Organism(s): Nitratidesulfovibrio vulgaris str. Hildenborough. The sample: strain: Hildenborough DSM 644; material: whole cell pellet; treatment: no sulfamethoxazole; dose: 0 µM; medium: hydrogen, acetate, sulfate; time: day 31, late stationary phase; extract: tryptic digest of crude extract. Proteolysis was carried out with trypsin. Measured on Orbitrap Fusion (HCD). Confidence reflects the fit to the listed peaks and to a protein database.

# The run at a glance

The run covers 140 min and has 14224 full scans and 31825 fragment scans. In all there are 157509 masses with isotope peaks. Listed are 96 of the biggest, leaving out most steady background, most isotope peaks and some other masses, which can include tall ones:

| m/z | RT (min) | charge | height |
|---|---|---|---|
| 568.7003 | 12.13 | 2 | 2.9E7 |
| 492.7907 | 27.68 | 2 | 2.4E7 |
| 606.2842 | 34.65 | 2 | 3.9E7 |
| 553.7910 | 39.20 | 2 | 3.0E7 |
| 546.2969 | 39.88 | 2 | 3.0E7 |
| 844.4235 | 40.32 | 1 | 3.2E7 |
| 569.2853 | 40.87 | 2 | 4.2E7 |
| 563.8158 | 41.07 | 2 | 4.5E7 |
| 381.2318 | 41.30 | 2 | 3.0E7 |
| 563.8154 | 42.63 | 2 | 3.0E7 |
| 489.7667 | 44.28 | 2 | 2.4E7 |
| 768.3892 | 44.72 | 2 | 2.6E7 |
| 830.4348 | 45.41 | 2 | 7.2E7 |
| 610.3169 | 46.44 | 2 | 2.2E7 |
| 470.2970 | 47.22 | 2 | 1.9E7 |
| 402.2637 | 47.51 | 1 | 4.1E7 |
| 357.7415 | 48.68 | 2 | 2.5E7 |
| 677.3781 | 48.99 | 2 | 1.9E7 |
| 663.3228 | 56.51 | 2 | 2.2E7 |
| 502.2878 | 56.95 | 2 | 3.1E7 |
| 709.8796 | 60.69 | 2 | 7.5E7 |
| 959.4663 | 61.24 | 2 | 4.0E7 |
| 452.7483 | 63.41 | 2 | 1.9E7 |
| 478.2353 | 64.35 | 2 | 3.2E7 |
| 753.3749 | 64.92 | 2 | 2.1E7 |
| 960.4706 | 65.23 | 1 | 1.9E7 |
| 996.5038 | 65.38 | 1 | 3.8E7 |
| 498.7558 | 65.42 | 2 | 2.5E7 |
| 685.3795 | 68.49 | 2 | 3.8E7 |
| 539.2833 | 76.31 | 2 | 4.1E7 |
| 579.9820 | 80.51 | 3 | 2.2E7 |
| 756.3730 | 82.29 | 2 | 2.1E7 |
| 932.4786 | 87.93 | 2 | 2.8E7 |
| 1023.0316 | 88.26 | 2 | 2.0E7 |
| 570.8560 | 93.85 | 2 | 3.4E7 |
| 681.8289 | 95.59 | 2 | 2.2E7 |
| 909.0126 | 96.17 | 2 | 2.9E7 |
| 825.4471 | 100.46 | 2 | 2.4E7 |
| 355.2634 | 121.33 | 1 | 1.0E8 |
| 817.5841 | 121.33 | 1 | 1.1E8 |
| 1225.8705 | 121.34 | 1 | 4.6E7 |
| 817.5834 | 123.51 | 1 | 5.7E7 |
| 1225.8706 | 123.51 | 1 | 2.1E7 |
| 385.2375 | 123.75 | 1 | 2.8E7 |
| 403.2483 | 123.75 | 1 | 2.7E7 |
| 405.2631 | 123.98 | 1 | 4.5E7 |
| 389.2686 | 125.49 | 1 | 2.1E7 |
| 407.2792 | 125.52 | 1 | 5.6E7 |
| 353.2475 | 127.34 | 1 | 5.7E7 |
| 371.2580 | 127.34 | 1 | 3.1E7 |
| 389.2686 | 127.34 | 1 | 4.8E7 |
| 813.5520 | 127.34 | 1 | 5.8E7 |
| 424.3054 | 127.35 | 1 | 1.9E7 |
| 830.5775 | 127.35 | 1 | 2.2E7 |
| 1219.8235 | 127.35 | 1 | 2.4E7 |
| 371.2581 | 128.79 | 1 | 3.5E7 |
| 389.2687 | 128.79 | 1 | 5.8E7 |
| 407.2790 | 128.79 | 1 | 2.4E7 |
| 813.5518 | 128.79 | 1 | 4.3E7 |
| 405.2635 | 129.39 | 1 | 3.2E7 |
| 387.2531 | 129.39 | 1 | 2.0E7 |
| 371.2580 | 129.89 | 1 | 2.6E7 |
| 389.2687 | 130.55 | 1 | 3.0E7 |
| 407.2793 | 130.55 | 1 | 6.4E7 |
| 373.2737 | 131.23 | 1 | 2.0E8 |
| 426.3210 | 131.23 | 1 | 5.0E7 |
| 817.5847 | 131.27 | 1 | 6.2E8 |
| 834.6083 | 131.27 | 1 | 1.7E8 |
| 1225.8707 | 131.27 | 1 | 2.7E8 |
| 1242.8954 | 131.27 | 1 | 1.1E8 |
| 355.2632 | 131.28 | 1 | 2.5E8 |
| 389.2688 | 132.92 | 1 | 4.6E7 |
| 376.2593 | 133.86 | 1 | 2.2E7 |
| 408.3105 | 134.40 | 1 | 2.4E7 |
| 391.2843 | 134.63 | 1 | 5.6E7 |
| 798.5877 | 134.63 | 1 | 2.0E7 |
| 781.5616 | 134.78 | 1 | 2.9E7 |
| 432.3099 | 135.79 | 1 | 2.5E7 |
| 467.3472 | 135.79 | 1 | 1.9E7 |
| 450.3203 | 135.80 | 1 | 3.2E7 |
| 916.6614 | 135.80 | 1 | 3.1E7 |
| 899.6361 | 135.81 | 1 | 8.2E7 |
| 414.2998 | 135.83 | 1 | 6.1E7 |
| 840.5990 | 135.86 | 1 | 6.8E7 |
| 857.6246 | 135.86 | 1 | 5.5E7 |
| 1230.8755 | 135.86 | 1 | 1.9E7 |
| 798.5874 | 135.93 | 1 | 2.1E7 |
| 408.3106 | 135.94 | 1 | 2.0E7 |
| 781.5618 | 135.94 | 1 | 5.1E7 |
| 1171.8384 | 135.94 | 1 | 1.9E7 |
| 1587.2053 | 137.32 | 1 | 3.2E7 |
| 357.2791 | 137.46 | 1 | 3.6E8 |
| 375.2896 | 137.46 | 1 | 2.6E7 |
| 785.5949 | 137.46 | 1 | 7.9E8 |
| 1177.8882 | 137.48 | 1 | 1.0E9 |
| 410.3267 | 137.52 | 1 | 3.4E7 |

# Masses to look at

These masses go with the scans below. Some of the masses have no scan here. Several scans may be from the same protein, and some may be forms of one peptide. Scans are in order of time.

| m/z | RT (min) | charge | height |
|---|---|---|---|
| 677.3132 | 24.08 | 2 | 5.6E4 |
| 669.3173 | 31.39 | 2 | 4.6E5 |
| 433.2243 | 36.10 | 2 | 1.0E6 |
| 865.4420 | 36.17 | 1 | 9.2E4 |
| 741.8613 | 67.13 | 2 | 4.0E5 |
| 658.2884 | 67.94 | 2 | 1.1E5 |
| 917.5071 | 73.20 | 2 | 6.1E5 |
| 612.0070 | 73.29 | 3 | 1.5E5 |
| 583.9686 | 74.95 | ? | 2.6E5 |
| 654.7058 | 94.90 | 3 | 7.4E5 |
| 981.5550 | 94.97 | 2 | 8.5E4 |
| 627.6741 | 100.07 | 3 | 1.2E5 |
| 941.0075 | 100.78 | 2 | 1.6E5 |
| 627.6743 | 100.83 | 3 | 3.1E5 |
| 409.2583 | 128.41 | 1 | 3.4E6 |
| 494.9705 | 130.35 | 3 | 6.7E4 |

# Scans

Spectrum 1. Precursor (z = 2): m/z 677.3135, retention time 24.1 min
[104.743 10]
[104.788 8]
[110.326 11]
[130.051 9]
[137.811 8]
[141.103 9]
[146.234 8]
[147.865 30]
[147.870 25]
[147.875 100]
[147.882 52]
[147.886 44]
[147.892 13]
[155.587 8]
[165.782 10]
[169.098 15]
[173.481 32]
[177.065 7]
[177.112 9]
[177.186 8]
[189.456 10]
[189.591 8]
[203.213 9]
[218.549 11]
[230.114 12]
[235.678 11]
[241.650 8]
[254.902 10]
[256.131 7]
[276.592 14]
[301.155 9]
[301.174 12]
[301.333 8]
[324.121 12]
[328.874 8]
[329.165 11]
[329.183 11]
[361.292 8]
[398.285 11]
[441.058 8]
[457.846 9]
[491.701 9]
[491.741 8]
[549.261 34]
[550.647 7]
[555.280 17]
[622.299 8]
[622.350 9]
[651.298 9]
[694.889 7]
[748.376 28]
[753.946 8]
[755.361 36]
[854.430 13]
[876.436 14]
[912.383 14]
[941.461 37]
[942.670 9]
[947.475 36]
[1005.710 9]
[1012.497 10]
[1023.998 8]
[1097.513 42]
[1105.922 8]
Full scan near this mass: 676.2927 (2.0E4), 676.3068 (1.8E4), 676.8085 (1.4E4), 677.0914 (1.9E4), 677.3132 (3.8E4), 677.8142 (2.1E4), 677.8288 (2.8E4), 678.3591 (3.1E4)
Assigned peaks: y(7) (748.376), y(8) (876.436), y(9) (947.475)
Top hit: ASTM[+15.9949]AQASFGNPR (confidence 90%)
From: Pyruvate carboxylase (DVU_1834, Q72B06)

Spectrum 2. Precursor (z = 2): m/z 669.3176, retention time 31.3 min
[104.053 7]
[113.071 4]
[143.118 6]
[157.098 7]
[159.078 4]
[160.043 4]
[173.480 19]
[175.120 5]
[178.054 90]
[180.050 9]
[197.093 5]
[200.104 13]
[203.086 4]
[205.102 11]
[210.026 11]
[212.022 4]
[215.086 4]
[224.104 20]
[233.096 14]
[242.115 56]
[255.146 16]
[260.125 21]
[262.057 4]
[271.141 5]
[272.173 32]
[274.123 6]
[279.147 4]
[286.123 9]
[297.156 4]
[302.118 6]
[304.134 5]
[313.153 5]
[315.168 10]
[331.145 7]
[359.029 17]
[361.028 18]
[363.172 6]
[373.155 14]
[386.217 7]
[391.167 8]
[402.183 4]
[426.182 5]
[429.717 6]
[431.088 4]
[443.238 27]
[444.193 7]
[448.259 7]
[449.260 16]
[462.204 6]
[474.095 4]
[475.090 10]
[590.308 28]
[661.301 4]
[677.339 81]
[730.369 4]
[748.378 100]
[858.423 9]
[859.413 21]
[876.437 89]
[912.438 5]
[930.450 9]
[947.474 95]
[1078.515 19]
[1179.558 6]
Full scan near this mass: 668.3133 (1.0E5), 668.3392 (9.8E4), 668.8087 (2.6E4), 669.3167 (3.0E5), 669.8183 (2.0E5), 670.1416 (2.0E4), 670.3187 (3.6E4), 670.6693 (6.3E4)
Against scan 1, the neutral mass is about 15.99 Da lighter. Recurring here: scan 1's y(7), y(8) and y(9).
Assigned peaks: immonium M (104.053), b(2) (159.078), y(1) (175.120), int. AQ (200.104), int. MA (203.086), int. TM-CO (205.102), int. TM-H2O (215.086), int. TM (233.096), b(3)-H2O (242.115), y(2)-NH3 (255.146), b(3) (260.125), int. AQA (271.141), y(2) (272.173), int. TMA-H2O (286.123), int. TMA (304.134), int. MAQ (331.145), a(4) (363.172), b(4)-H2O (373.155), y(3) (386.217), b(4) (391.167), int. MAQA (402.183), y(8)-H2O²⁺ (429.717), y(4) (443.238), b(5)-H2O (444.193), b(5) (462.204), y(5) (590.308), b(7) (661.301), y(6) (677.339), y(7)-H2O (730.369), y(7) (748.378), y(8)-H2O (858.423), y(8)-NH3 (859.413), y(8) (876.437), y(9)-NH3 (930.450), y(9) (947.474), y(10) (1078.515), y(11) (1179.558)
Top hit: ASTMAQASFGNPR (confidence 99%)
From: Pyruvate carboxylase (DVU_1834, Q72B06)

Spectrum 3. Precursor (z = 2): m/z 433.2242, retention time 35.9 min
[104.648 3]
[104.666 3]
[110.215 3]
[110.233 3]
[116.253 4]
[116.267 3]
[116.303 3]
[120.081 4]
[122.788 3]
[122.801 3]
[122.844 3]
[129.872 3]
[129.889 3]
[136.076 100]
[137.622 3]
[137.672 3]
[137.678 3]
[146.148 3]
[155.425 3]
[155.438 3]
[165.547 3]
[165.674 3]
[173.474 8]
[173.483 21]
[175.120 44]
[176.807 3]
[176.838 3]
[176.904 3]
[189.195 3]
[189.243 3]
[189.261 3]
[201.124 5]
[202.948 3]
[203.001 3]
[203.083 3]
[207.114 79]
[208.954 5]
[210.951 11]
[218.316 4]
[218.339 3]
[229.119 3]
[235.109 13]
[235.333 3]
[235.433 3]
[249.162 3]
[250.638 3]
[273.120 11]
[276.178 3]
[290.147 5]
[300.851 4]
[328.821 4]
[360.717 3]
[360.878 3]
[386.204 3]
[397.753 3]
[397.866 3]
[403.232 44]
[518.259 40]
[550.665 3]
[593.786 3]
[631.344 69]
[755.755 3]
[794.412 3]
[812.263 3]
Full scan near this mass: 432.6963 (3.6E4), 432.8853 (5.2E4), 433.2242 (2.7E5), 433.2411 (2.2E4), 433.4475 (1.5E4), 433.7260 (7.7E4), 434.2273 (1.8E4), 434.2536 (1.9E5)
Assigned peaks: immonium Y (136.076), y(1) (175.120), int. LD-CO (201.124), a(2) (207.114), int. LD (229.119), b(2) (235.109), y(2)-NH3 (273.120), y(2) (290.147), y(3)-NH3 (386.204), y(3) (403.232), y(4) (518.259), y(5) (631.344), y(6) (794.412)
Top hit: AYLDIDR (confidence 99%)
From: Pyruvate carboxylase (DVU_1834, Q72B06)

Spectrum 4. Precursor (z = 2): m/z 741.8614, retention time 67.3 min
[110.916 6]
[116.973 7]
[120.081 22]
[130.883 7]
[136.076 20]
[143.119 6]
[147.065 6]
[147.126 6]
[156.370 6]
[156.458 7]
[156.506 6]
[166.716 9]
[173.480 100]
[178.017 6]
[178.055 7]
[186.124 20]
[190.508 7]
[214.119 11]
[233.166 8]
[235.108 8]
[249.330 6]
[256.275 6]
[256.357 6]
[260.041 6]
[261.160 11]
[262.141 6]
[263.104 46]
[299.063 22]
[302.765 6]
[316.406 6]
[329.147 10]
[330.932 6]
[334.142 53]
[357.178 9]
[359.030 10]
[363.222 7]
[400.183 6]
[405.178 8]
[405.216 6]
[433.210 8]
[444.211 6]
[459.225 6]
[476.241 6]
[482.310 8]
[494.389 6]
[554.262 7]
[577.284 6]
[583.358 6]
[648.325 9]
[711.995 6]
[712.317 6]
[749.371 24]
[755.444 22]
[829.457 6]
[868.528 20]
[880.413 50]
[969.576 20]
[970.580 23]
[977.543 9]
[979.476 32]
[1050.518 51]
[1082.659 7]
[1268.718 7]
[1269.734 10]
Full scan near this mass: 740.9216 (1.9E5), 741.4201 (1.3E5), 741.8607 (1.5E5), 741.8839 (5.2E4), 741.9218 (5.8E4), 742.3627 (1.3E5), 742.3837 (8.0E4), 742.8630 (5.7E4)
Assigned peaks: immonium F (120.081), a(2) (235.108), y(2) (262.141), b(2) (263.104), b(3) (334.142), int. DAVA (357.178), a(4) (405.216), b(4) (433.210), y(4) (476.241), y(5) (577.284), y(6) (648.325), y(7) (749.371), y(8) (880.413), y(9) (979.476), y(10) (1050.518)
Top hit: FDAVAVMTATDVDK (confidence 99%)
From: Pyruvate carboxylase (DVU_1834, Q72B06)

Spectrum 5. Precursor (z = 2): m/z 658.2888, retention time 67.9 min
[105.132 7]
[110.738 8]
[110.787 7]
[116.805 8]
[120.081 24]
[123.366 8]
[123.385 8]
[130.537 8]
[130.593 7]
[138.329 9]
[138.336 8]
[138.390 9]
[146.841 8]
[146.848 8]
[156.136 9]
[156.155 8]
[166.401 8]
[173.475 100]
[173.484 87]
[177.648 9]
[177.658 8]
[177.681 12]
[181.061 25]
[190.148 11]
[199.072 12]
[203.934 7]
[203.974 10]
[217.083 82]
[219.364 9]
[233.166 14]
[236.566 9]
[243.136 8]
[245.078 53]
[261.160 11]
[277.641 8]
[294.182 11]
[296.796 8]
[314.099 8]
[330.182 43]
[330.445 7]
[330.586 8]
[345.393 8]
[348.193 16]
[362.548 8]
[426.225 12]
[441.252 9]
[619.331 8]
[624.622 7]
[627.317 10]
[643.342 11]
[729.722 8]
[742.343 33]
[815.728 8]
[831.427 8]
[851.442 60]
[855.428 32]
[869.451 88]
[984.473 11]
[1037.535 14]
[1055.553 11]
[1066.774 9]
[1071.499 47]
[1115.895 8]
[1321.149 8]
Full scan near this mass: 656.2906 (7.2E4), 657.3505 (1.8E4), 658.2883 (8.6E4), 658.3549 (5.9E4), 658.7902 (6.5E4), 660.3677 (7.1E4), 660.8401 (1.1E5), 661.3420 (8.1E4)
Assigned peaks: immonium F (120.081), a(2) (217.083), b(2) (245.078), y(2) (294.182), b(3)-H2O (314.099), y(3) (441.252), y(5) (627.317), y(6) (742.343), y(7) (855.428), y(8) (984.473), y(9) (1071.499)
Top hit: DESELDDAFFK (confidence 99%)
From: Pyruvate carboxylase (DVU_1834, Q72B06)

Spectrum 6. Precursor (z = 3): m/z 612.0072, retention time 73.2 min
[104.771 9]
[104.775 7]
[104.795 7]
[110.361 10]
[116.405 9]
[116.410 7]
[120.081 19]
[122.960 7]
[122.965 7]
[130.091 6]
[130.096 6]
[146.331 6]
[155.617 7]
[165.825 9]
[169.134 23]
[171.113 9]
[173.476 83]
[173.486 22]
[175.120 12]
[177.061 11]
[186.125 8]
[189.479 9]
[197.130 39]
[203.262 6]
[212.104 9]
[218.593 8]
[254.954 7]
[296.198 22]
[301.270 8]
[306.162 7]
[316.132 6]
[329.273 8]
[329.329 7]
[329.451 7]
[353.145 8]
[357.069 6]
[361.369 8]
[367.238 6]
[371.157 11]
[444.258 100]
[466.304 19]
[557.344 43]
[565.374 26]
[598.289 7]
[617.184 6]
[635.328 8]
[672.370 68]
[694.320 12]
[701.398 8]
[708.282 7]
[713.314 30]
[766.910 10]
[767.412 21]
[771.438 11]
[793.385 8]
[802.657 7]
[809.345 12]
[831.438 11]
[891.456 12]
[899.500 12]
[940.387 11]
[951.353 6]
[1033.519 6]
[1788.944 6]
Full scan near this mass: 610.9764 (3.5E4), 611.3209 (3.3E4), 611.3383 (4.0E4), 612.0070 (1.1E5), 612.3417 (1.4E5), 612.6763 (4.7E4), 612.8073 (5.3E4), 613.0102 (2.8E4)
Assigned peaks: b(2) (171.113), y(1) (175.120), int. VPV (296.198), b(4) (367.238), int. PGSE (371.157), y(4) (444.258), b(5) (466.304), y(5) (557.344), b(6) (565.374), y(13)²⁺ (635.328), y(6) (672.370), y(7) (771.438), y(9) (899.500)
Top hit: LGVPVVPGSEGAVDIPTAR (confidence 99%)
From: Pyruvate carboxylase (DVU_1834, Q72B06)

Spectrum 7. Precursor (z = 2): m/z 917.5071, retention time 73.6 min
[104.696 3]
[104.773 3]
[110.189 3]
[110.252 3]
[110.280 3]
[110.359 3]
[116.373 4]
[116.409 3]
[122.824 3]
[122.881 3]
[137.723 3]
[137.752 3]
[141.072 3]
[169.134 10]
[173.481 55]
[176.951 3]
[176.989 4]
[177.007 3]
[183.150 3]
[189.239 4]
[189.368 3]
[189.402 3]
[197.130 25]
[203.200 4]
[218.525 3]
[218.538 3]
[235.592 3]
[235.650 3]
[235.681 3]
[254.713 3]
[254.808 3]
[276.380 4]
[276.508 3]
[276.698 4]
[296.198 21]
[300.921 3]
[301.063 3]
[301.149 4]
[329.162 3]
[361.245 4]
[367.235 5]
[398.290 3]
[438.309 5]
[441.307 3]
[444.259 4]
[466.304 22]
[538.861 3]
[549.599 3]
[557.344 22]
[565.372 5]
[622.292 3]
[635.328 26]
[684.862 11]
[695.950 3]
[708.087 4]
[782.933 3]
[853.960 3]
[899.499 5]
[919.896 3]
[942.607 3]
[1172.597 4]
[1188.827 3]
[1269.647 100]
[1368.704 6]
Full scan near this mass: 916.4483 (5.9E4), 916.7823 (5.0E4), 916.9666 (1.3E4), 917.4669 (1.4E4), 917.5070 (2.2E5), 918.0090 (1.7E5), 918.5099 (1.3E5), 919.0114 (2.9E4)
Same neutral mass as scan 6, in a different charge state and at about the same time. Shared peaks include that scan's b(4), b(5), b(6), y(4), y(5), y(9) and y(13)²⁺.
Assigned peaks: int. VP-CO (169.134), int. VP (197.130), int. VPV (296.198), b(4) (367.235), a(5) (438.309), y(4) (444.259), b(5) (466.304), y(5) (557.344), b(6) (565.372), y(13)²⁺ (635.328), y(14)²⁺ (684.862), y(9) (899.499), y(12) (1172.597), y(13) (1269.647)
Top hit: LGVPVVPGSEGAVDIPTAR (confidence 90%)
From: Pyruvate carboxylase (DVU_1834, Q72B06)

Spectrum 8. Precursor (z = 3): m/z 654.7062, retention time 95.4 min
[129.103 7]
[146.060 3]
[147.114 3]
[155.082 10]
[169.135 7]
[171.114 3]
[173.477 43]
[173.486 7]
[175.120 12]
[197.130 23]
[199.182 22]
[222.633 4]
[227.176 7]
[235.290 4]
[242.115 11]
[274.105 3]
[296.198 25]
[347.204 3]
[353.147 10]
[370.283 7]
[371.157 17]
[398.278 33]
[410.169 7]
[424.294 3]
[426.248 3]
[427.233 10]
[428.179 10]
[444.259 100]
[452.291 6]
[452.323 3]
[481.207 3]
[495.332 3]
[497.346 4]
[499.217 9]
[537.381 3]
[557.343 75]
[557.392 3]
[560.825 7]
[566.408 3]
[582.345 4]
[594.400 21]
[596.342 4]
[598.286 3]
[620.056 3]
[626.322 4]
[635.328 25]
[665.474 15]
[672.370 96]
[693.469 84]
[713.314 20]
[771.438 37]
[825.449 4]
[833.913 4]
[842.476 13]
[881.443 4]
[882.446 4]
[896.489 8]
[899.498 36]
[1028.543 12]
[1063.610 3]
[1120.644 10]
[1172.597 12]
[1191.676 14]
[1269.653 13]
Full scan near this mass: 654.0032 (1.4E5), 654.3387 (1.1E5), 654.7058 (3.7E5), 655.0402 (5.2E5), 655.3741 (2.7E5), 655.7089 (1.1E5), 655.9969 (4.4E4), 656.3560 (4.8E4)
Compared with scan 6, the neutral mass is about 128.10 Da heavier. The peaks in common include that scan's y(1), y(4), y(5), y(6), y(7), y(9) and y(13)²⁺. Shifted by that mass: scan 6's b(4) to 495.332 (b(5) here), b(5) to 594.400 (b(6) here), b(6) to 693.469 (b(7) here).
Assigned peaks: int. PG (155.082), int. VP-CO (169.135), int. LG (171.114), y(1) (175.120), int. VP (197.130), y(4)²⁺ (222.633), int. PGS (242.115), int. GSE (274.105), int. VPV (296.198), y(3) (347.204), a(4) (370.283), int. PGSE (371.157), b(4) (398.278), y(4)-H2O (426.248), y(4)-NH3 (427.233), int. PGSEG (428.179), y(4) (444.259), b(5) (495.332), int. PGSEGA (499.217), y(5) (557.343), b(12)²⁺ (560.825), a(6) (566.408), b(6) (594.400), b(13)²⁺ (596.342), y(13)-H2O²⁺ (626.322), y(13)²⁺ (635.328), a(7) (665.474), y(6) (672.370), b(7) (693.469), y(7) (771.438), y(8)-NH3 (825.449), y(8) (842.476), y(9) (899.498), y(10) (1028.543), b(11) (1063.610), b(12) (1120.644), y(12) (1172.597), b(13) (1191.676), y(13) (1269.653)
Top hit: KLGVPVVPGSEGAVDIPTAR (confidence 99%)
From: Pyruvate carboxylase (DVU_1834, Q72B06)

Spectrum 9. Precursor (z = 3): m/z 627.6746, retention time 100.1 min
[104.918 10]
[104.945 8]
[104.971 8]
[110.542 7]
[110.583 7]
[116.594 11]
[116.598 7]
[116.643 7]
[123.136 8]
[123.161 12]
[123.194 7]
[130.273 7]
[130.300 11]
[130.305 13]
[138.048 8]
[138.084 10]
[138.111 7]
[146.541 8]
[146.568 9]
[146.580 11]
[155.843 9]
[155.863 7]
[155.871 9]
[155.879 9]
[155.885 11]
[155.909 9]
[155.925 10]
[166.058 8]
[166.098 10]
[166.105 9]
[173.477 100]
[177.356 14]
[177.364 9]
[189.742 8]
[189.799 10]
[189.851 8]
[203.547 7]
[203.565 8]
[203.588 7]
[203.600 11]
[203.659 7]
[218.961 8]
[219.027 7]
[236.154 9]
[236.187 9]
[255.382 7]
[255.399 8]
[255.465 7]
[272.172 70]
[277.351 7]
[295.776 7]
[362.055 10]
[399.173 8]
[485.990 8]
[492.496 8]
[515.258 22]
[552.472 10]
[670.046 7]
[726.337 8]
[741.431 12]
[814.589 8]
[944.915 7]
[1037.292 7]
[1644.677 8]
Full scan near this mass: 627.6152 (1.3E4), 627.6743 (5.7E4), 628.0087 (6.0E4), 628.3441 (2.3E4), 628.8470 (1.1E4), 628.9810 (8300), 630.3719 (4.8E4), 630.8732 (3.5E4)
Assigned peaks: y(2) (272.172), y(5) (515.258), y(7) (741.431)
Top hit: TSPAASAAQELLLLGADPR (confidence 60%)
From: Pyruvate carboxylase (DVU_1834, Q72B06), if the peptide is right

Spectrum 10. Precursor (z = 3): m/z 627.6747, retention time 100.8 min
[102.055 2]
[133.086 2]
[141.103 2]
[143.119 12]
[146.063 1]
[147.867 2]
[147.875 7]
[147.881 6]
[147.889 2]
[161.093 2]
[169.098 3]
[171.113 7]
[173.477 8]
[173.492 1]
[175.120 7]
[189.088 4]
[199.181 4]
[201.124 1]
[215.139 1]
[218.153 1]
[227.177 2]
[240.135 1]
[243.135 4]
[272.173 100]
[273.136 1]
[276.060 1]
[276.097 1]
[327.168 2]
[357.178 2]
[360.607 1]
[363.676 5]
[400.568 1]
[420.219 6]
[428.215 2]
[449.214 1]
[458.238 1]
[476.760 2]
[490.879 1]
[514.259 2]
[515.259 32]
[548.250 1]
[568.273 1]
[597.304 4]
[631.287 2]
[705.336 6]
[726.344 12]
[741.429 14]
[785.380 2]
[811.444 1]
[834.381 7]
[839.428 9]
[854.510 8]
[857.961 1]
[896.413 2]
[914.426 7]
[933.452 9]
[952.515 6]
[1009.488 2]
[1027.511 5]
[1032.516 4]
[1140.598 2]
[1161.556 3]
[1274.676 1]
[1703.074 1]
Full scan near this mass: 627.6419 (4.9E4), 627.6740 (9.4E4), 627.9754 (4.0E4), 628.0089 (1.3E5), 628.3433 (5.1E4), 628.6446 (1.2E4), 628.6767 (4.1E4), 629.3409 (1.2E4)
Assigned peaks: immonium E (102.055), int. PA-CO (141.103), int. LG-CO (143.119), a(2) (161.093), int. PA (169.098), int. LG (171.113), y(1) (175.120), b(2) (189.088), int. LL-CO (199.181), int. EL-CO (215.139), int. LL (227.177), int. PAA (240.135), int. EL (243.135), y(2) (272.173), int. SPAA (327.168), b(4) (357.178), b(5) (428.215), y(4) (458.238), y(5) (515.259), b(7)-H2O (568.273), y(7) (741.429), b(9) (785.380), y(8) (854.510), b(10)-H2O (896.413), b(10) (914.426), b(11) (1027.511), b(12) (1140.598)
Top hit: TSPAASAAQELLLLGADPR (confidence 99%)
From: Pyruvate carboxylase (DVU_1834, Q72B06)

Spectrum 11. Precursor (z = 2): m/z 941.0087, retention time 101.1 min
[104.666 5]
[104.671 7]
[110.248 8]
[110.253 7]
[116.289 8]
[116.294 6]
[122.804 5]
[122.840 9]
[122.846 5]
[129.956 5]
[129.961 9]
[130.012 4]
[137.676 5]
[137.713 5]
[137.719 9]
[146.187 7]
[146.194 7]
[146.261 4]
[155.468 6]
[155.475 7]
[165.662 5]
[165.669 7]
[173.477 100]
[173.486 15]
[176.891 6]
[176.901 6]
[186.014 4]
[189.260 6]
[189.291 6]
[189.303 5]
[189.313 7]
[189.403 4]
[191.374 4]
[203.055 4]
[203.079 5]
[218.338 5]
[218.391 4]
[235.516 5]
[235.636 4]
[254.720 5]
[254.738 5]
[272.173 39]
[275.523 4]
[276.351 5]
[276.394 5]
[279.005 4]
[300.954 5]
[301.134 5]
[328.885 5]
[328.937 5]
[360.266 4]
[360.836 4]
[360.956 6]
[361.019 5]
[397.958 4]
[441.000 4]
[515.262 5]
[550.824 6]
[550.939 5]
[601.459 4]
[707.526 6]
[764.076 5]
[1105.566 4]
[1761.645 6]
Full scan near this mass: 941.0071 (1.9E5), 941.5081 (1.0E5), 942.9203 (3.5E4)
Assigned peaks: y(2) (272.173), y(5) (515.262)
Top hit: TSPAASAAQELLLLGADPR (confidence 60%)
From: Pyruvate carboxylase (DVU_1834, Q72B06), if the peptide is right

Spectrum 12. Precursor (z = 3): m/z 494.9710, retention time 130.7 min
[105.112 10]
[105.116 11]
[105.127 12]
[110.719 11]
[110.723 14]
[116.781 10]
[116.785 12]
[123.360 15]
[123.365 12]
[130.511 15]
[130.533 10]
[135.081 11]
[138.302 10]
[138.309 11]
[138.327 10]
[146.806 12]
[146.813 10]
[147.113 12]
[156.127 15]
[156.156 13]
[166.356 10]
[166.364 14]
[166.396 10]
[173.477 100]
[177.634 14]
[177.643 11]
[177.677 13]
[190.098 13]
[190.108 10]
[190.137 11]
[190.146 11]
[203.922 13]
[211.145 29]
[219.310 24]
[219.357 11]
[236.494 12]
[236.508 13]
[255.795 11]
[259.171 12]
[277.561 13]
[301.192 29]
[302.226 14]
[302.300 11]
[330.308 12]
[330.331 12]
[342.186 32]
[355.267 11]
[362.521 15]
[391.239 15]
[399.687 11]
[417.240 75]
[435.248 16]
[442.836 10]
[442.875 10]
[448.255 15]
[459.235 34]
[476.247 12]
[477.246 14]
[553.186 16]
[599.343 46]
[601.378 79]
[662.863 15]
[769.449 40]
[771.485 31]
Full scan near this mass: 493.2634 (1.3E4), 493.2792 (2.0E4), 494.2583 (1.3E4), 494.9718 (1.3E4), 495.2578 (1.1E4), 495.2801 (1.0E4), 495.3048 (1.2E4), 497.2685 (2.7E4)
Assigned peaks: y(1) (147.113), y(5)²⁺ (301.192), int. PIM (342.186), y(3) (391.239), b(5) (599.343), y(5) (601.378), b(7) (769.449), y(7) (771.485)
Top hit: KLIDEIGLPIMLK (confidence 99%)
From: Pyruvate carboxylase (DVU_1834, Q72B06)

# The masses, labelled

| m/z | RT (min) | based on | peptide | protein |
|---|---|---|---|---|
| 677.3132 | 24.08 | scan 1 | ASTM[+15.9949]AQASFGNPR | Pyruvate carboxylase (Q72B06) |
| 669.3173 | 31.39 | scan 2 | ASTMAQASFGNPR | Pyruvate carboxylase (Q72B06) |
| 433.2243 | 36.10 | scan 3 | AYLDIDR | Pyruvate carboxylase (Q72B06) |
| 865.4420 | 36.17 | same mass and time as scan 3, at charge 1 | AYLDIDR | Pyruvate carboxylase (Q72B06) |
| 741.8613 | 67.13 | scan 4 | FDAVAVMTATDVDK | Pyruvate carboxylase (Q72B06) |
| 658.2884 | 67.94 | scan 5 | DESELDDAFFK | Pyruvate carboxylase (Q72B06) |
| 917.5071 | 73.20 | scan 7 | LGVPVVPGSEGAVDIPTAR | Pyruvate carboxylase (Q72B06) |
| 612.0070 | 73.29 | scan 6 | LGVPVVPGSEGAVDIPTAR | Pyruvate carboxylase (Q72B06) |
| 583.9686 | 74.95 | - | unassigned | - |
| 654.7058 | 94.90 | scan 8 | KLGVPVVPGSEGAVDIPTAR | Pyruvate carboxylase (Q72B06) |
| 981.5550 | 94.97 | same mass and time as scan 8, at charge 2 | KLGVPVVPGSEGAVDIPTAR | Pyruvate carboxylase (Q72B06) |
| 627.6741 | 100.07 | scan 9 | TSPAASAAQELLLLGADPR (uncertain) | Pyruvate carboxylase (Q72B06), if the peptide is right |
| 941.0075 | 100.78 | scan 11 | TSPAASAAQELLLLGADPR (uncertain) | Pyruvate carboxylase (Q72B06), if the peptide is right |
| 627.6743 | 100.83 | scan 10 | TSPAASAAQELLLLGADPR | Pyruvate carboxylase (Q72B06) |
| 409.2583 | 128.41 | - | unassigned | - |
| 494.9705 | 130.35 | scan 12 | KLIDEIGLPIMLK | Pyruvate carboxylase (Q72B06) |

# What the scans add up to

- Scans 1, 2, 3, 4, 5, 6, 7, 8, 10 and 12: 8 peptides of Pyruvate carboxylase (DVU_1834, Q72B06). These scans cover residues 29-68, 128-160 and 175-198 of its 1225 residues. Scans 9 and 11 may belong here too.